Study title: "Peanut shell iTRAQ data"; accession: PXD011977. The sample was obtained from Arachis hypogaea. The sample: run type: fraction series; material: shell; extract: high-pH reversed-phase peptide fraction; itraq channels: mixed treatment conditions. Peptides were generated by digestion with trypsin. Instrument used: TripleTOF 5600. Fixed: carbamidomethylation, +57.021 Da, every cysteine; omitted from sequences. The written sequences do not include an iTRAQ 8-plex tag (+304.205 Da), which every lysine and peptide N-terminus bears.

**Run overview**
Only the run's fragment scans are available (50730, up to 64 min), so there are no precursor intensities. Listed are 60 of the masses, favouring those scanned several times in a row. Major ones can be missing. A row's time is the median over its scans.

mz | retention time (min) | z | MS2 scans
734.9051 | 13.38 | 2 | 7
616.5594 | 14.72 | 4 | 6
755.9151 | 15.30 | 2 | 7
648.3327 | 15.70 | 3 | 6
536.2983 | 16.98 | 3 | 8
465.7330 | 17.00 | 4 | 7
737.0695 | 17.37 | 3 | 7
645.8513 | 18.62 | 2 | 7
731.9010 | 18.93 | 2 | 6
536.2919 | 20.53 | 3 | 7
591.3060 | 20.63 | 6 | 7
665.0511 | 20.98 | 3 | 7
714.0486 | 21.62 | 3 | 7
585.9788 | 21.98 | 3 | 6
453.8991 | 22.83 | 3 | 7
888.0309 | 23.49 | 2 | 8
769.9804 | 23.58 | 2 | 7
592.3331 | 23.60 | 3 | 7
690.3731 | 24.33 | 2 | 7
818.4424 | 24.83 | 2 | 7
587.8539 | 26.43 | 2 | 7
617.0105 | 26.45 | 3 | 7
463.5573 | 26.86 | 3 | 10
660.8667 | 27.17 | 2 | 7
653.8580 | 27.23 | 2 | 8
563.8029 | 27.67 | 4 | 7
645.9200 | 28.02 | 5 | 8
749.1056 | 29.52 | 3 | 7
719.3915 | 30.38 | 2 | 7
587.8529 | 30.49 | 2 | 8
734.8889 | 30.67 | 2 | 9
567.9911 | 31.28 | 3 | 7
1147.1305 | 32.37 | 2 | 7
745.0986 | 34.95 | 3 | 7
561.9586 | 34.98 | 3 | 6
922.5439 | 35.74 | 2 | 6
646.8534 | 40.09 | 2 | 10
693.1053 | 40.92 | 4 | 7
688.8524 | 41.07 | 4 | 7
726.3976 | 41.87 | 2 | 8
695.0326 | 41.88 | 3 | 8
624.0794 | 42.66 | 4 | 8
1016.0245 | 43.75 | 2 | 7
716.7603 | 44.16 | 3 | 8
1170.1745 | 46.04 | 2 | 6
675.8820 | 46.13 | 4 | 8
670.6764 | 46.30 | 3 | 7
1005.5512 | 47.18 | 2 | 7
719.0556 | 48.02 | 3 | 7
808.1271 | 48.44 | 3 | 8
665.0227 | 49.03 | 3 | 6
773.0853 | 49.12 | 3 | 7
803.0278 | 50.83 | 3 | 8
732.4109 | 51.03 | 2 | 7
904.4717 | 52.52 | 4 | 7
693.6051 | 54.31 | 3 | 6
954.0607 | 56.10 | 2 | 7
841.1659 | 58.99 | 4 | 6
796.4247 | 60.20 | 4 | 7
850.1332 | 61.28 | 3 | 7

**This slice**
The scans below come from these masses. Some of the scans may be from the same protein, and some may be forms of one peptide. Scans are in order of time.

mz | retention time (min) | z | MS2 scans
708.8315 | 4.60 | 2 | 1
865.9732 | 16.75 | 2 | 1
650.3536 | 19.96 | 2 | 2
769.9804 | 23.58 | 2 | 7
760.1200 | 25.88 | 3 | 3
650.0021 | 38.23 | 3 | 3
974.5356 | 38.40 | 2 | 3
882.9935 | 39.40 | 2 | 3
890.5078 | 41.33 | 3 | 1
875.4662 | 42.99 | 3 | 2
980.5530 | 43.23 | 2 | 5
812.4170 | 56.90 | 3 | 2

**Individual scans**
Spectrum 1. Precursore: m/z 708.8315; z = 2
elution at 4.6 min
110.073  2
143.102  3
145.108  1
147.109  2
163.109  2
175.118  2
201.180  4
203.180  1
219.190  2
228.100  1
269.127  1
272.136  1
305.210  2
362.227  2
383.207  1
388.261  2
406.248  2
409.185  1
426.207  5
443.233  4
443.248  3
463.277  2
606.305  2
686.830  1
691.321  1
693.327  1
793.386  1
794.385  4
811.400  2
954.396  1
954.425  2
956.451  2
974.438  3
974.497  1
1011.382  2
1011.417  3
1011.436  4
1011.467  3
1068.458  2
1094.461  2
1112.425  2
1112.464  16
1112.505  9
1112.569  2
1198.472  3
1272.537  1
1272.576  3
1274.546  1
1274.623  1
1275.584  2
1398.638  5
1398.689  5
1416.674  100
Proposed peptide: TGCTSYPGNR (strong, 90%)
Protein: Osmotin-like protein (Ahy_A03g016759, A0A445E480)
Matched peaks: 175.118 y1; 272.136 y2-NH3; 305.210 intact tag; 426.207 y4-NH3; 443.233 y4; 463.277 b2; 606.305 y5; 693.327 y6; 793.386 b5-H2O; 794.385 y7; 811.400 b5; 954.396 y8; 956.451 b6-H2O; 974.438 b6; 1011.436 y9; 1416.674 p

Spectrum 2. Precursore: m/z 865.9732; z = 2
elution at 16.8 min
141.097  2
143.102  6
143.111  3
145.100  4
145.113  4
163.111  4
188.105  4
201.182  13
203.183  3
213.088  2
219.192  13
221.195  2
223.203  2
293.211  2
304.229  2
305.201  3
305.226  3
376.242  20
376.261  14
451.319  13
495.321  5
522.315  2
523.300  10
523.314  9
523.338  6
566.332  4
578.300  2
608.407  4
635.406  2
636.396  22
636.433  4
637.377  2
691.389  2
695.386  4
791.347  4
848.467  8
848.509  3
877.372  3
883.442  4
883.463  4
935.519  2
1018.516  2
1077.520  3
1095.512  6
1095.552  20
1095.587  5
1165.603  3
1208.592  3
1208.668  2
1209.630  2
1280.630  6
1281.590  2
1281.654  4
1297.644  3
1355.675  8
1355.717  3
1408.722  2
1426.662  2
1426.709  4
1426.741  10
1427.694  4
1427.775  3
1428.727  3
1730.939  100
Proposed peptide: AFLPDSTEDK (very strong, 99%)
Protein: Rhodanese domain-containing protein (Ahy_A08g041076, A0A445C1K3)
Matched peaks: 451.319 y1; 495.321 a2; 523.314 b2; 608.407 a3; 636.396 b3; 695.386 y3; 848.467 b5; 883.463 y5; 935.519 b6; 1077.520 y7-H2O; 1095.552 y7; 1165.603 b8; 1280.630 b9; 1355.717 y9; 1730.939 p

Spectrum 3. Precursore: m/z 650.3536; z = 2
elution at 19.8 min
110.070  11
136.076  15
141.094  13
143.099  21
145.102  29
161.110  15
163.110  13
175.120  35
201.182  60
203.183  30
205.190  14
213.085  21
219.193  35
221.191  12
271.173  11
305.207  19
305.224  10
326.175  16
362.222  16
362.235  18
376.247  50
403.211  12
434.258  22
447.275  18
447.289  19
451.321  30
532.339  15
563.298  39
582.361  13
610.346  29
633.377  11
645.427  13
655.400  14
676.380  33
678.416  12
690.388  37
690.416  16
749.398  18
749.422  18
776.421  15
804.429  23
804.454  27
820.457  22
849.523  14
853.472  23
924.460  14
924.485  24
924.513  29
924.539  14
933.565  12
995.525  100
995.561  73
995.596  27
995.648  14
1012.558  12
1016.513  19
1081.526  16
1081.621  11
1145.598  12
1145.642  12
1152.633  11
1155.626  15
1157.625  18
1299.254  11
Proposed peptide: AAYPSAFIR (very strong, 99%)
Protein: Ribulose bisphosphate carboxylase small subunit (rbcS, A0A075M506)
Matched peaks: 136.076 Y immonium; 175.120 y1; 271.173 y2-NH3; 376.247 b1; 447.289 b2; 582.361 a3; 610.346 b3; 690.388 y6; 776.421 b5-H2O; 853.472 y7; 924.485 y8; 1012.558 b7

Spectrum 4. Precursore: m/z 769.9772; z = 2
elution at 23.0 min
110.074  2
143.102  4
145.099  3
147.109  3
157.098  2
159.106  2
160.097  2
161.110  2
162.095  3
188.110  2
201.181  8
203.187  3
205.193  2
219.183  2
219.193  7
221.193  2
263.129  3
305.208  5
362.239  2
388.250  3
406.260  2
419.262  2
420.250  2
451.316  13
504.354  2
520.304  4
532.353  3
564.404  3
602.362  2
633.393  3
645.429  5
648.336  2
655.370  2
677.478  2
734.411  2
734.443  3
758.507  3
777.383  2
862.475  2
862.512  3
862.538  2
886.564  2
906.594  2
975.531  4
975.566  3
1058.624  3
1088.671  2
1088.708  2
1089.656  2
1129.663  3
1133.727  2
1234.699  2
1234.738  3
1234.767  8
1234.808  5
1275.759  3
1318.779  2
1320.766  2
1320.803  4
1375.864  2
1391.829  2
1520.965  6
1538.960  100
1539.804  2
Proposed peptide: TNLTQLIK (strong, 90%)
Protein: Glutathione reductase (Ahy_A05g021745, A0A445CYF4)
Matched peaks: 406.260 b1; 451.316 y1; 520.304 b2; 564.404 y2; 633.393 b3; 677.478 y3; 734.443 b4; 906.594 y5; 975.566 b6; 1088.671 b7; 1133.727 y7

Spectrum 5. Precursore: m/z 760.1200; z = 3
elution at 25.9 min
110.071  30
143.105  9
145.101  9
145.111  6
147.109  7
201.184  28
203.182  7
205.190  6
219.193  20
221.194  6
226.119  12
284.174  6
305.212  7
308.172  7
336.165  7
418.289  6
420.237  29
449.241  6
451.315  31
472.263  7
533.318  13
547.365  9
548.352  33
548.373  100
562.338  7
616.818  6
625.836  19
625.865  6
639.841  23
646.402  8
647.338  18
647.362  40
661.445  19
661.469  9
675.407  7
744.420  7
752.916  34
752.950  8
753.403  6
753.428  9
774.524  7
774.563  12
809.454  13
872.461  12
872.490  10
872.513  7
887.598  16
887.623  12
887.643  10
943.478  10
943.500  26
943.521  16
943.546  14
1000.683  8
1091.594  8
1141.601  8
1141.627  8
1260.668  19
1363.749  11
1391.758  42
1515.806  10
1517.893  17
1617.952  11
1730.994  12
Proposed peptide: DINPQAPTHILIIPK (very strong, 99%)
Protein: HIT domain-containing protein (Ahy_A07g034535, A0A445CC42)
Matched peaks: 110.071 H immonium; 226.119 internal PQ; 305.212 intact tag; 336.165 internal PTH; 420.237 b1; 451.315 y1; 533.318 b2; 548.373 y2; 639.841 b9(2+); 647.362 b3; 661.445 y3; 744.420 b4; 752.916 b11(2+); 774.524 y4; 809.454 b12(2+); 872.490 b5; 887.623 y5; 943.521 b6; 1141.627 b8; 1260.668 b9-H2O; 1391.758 b10; 1617.952 b12; 1730.994 b13

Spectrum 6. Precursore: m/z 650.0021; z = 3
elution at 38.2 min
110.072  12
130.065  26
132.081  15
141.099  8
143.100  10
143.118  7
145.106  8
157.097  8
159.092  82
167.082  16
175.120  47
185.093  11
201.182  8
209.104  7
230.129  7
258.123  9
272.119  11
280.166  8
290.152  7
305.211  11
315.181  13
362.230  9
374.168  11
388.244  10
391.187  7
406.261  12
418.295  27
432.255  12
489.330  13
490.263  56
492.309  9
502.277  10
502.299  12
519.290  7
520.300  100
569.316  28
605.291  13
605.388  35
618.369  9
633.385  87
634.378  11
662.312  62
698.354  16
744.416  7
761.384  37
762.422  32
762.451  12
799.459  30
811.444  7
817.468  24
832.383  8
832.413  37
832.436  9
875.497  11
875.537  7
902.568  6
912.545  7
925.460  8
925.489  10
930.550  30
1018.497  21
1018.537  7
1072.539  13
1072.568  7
Proposed peptide: TNIPSIWAVGDVTDR (very strong, 99%)
Protein: Glutathione reductase (Ahy_A05g021745, A0A445CYF4)
Matched peaks: 157.097 internal VG; 159.092 W immonium; 167.082 internal PS-H2O; 175.120 y1; 185.093 internal PS; 230.129 internal WA-CO; 258.123 internal WA; 305.211 intact tag; 374.168 y3-NH3; 391.187 y3; 406.261 b1; 490.263 y4; 492.309 a2; 502.299 b2-H2O; 520.300 b2; 605.291 y5; 605.388 a3; 633.385 b3; 662.312 y6; 761.384 y7; 799.459 b5-H2O; 817.468 b5; 832.413 y8; 912.545 b6-H2O; 930.550 b6; 1018.497 y9

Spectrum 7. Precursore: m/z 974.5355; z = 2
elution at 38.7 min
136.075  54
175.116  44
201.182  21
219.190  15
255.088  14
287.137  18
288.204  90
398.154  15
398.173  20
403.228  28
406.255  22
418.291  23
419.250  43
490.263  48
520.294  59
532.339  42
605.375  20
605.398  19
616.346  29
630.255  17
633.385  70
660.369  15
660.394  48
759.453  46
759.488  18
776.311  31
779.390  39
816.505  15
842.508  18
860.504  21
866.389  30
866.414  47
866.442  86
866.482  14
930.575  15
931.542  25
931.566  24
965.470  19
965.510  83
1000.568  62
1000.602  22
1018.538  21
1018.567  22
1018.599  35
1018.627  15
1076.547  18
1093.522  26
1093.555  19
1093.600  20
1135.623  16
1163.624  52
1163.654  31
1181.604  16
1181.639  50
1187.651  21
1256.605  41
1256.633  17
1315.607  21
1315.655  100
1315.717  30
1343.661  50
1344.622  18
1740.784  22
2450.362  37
The same neutral mass as scan 6, at another charge and at about the same time. Recurring here: that scan's b1, b2, b3, y1 and y4.
Proposed peptide: TNIPSIWAVGDVTDR (strong, 90%)
Protein: Glutathione reductase (Ahy_A05g021745, A0A445CYF4)
Matched peaks: 175.116 y1; 406.255 b1; 490.263 y4; 520.294 b2; 605.398 a3; 616.346 b3-NH3; 633.385 b3; 965.510 p-H2O(2+); 1187.651 b8; 1315.655 y12
Likely interfering peptide: NLQVTASYPDGQSYQVSYNVDLR [z=3] - 403.228 y3; 660.394 b3; 759.453 b4; 779.390 y6; 860.504 b5; 931.542 b6; 1018.567 b7; 1093.555 y9; 1181.639 b8; 1256.605 y10

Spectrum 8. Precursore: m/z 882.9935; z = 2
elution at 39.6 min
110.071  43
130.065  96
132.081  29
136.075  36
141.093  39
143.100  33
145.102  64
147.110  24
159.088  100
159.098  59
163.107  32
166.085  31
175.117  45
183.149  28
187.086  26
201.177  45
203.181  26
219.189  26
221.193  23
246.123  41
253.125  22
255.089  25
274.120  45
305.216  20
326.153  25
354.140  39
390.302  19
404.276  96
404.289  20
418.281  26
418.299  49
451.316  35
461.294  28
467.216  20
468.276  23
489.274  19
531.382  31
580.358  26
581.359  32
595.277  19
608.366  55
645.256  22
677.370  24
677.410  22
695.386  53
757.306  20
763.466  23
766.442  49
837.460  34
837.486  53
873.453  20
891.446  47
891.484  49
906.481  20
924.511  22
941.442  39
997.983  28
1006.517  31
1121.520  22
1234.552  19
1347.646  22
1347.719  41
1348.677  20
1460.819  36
Proposed peptide: ILLDDGTSNILMR (strong, 90%)
Protein: Uncharacterized protein (Ahy_B06g080848, A0A444YJA2)
Matched peaks: 175.117 y1; 305.216 intact tag; 390.302 a1; 418.299 b1; 531.382 b2; 873.453 y8-H2O; 891.484 y8; 1006.517 y9; 1121.520 y10; 1347.719 y12

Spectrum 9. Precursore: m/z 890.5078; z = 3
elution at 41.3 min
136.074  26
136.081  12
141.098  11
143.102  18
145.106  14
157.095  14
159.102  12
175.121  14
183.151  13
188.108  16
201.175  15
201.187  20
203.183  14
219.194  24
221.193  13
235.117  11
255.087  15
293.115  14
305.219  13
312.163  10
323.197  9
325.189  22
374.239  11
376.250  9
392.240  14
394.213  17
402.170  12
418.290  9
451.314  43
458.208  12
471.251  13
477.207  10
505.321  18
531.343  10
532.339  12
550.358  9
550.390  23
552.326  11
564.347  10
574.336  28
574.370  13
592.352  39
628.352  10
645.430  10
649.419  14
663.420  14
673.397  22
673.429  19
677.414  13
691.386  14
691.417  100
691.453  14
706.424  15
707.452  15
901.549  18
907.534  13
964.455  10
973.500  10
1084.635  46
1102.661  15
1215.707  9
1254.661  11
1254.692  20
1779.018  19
Proposed peptide: SISVPINSIISPSYEEVVK (very strong, 99%)
Protein: J domain-containing protein (Ahy_A02g006731, A0A445EB96)
Matched peaks: 136.074 Y immonium; 392.240 b1; 451.314 y1; 505.321 b2; 550.390 y2; 574.336 b3-H2O; 592.352 b3; 673.429 b4-H2O; 691.417 b4; 901.549 b6; 907.534 y5; 1084.635 b8-H2O; 1215.707 b9; 1254.692 y8

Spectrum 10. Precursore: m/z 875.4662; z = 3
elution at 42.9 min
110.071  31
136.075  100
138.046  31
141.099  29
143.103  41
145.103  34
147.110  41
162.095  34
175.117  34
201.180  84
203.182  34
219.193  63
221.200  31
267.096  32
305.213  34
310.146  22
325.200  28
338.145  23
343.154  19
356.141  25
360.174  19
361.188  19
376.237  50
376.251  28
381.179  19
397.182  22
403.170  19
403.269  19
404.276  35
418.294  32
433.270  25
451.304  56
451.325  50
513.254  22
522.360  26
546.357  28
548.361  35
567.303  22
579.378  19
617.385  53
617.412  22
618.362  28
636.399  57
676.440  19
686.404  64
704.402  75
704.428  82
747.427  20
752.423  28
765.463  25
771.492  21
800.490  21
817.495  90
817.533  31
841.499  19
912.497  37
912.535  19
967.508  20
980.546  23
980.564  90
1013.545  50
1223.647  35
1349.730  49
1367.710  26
Proposed peptide: AGLASLYQDGSMLTFEGQK (very strong, 99%)
Protein: histidine kinase (Ahy_A03g010155, A0A445DLE0)
Matched peaks: 136.075 Y immonium; 305.213 intact tag; 376.251 b1; 433.270 b2; 451.325 y1; 546.357 b3; 579.378 y2; 617.385 b4; 636.399 y3; 686.404 b5-H2O; 704.428 b5; 747.427 y4-H2O; 817.495 b6; 912.497 y5; 980.564 b7; 1013.545 y6; 1223.647 b9; 1367.710 b11

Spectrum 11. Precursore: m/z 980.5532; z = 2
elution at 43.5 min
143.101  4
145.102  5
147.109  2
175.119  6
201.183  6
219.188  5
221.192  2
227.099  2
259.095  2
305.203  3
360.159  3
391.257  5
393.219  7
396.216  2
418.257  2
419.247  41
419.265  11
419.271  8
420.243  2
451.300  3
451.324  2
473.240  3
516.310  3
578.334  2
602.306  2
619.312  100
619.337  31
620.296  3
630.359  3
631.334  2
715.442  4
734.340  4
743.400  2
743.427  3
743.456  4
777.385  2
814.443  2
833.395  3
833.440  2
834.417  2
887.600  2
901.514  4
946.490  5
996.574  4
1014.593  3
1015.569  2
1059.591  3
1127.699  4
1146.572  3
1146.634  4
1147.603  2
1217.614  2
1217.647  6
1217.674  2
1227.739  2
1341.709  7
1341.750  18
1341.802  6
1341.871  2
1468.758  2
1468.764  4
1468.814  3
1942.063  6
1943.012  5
Proposed peptide: NPNLASLIVDPEFAR (very strong, 99%)
Protein: 6-phosphogluconate dehydrogenase, decarboxylating (Ahy_A04g020728, A0A445DIG0)
Matched peaks: 175.119 y1; 391.257 a1; 393.219 y3; 516.310 b2; 619.312 y5; 630.359 b3; 715.442 a4; 734.340 y6; 743.427 b4; 901.514 b6; 946.490 y8; 996.574 b7-H2O; 1014.593 b7; 1059.591 y9; 1146.634 y10; 1217.647 y11; 1341.750 b10

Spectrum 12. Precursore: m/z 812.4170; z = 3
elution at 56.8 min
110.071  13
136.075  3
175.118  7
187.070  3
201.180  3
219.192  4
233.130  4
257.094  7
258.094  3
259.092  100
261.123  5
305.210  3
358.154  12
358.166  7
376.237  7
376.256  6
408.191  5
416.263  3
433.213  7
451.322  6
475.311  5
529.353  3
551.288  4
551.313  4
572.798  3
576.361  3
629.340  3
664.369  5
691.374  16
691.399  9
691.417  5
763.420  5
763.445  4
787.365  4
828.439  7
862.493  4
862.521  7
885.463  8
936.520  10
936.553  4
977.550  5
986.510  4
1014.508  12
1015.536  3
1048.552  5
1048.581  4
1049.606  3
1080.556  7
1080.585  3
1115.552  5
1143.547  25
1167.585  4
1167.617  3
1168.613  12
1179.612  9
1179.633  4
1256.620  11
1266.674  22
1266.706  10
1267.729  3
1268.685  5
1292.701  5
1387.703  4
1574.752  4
Proposed peptide: AVTDHGEELMADVVLFATGR (very strong, 99%)
Protein: Glutathione reductase (Ahy_A05g021745, A0A445CYF4)
Matched peaks: 110.071 H immonium; 175.118 y1; 305.210 intact tag; 376.256 b1; 475.311 b2; 551.288 y5; 576.361 b3; 664.369 y6; 691.399 b4; 763.445 y7; 787.365 b12(2+); 828.439 b5; 862.521 y8; 885.463 b6; 977.550 y9; 986.510 a7; 1014.508 b7; 1048.581 y10; 1115.552 a8; 1143.547 b8; 1179.612 y11; 1256.620 b9; 1292.701 y12; 1387.703 b10

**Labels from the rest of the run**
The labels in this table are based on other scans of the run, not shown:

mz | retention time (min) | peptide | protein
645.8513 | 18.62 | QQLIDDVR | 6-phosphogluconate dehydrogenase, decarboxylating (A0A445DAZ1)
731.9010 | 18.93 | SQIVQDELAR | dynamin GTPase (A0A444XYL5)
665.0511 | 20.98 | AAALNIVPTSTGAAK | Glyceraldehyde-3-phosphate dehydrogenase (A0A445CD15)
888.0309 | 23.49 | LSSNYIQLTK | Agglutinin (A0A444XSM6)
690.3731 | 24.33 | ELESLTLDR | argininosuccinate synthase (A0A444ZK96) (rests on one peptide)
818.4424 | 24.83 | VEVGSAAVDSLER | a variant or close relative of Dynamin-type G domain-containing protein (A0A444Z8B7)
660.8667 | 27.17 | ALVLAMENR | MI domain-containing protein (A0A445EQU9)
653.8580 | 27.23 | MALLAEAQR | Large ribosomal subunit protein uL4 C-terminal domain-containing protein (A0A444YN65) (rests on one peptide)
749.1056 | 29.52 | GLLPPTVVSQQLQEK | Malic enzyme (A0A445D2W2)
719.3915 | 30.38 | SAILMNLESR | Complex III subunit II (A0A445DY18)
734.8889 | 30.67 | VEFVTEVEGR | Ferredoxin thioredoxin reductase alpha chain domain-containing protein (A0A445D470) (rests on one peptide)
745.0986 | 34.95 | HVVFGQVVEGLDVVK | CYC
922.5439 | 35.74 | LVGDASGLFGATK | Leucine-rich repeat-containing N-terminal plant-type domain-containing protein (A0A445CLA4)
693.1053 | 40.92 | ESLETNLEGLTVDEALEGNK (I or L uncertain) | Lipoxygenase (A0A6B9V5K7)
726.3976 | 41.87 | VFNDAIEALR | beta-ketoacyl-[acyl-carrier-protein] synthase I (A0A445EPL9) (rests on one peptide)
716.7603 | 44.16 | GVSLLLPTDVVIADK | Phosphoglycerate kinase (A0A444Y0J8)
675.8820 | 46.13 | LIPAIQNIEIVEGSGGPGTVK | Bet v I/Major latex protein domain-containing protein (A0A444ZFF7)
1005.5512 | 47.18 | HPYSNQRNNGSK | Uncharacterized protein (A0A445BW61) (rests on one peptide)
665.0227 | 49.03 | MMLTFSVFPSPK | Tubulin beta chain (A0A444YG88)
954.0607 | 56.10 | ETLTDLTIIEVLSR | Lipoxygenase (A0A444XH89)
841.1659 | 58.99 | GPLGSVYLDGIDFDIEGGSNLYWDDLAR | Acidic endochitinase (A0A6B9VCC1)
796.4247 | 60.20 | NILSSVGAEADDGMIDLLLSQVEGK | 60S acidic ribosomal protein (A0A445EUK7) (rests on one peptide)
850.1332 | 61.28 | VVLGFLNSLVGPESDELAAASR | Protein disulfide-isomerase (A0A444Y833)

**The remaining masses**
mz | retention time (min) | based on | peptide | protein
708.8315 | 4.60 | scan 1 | TGCTSYPGNR | Osmotin-like protein (A0A445E480)
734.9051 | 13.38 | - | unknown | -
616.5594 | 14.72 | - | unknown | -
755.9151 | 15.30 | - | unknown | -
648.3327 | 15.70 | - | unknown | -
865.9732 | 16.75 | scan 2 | AFLPDSTEDK | Rhodanese domain-containing protein (A0A445C1K3)
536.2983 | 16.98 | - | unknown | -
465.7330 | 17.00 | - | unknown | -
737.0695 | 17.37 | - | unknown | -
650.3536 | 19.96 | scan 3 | AAYPSAFIR | rbcS
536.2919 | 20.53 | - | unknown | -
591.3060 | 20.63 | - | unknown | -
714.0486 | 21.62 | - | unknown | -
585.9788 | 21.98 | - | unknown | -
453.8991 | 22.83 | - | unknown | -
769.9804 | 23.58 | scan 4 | TNLTQLIK | Glutathione reductase (A0A445CYF4)
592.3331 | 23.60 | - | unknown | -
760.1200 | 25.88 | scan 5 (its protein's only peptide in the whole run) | DINPQAPTHILIIPK | HIT domain-containing protein (A0A445CC42) (rests on one peptide)
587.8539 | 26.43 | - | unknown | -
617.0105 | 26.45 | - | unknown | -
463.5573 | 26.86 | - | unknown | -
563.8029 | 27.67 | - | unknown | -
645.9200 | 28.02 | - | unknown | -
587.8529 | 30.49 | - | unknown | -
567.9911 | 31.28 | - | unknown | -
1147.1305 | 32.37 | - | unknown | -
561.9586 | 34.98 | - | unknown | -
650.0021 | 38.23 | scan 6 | TNIPSIWAVGDVTDR | Glutathione reductase (A0A445CYF4)
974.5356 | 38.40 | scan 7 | TNIPSIWAVGDVTDR | Glutathione reductase (A0A445CYF4)
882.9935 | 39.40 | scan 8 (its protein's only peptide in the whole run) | ILLDDGTSNILMR | Uncharacterized protein (A0A444YJA2) (rests on one peptide)
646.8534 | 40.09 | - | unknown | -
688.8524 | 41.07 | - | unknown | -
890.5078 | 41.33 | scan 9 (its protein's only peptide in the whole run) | SISVPINSIISPSYEEVVK | J domain-containing protein (A0A445EB96) (rests on one peptide)
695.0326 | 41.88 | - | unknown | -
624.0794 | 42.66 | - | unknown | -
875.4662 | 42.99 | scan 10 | AGLASLYQDGSMLTFEGQK | histidine kinase (A0A445DLE0)
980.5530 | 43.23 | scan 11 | NPNLASLIVDPEFAR | 6-phosphogluconate dehydrogenase, decarboxylating (A0A445DIG0)
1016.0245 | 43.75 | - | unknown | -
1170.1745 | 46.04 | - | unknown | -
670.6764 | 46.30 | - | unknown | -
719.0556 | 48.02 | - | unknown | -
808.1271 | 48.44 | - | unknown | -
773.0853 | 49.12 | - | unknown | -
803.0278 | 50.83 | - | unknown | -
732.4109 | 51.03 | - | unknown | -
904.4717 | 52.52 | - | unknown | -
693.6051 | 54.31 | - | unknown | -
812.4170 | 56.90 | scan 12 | AVTDHGEELMADVVLFATGR | Glutathione reductase (A0A445CYF4)

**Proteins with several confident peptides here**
- Scans 4, 6, 7 and 12: 3 peptides of Glutathione reductase (Ahy_A05g021745, A0A445CYF4). These scans cover residues 263-270, 277-296 and 333-347 of its 510 residues.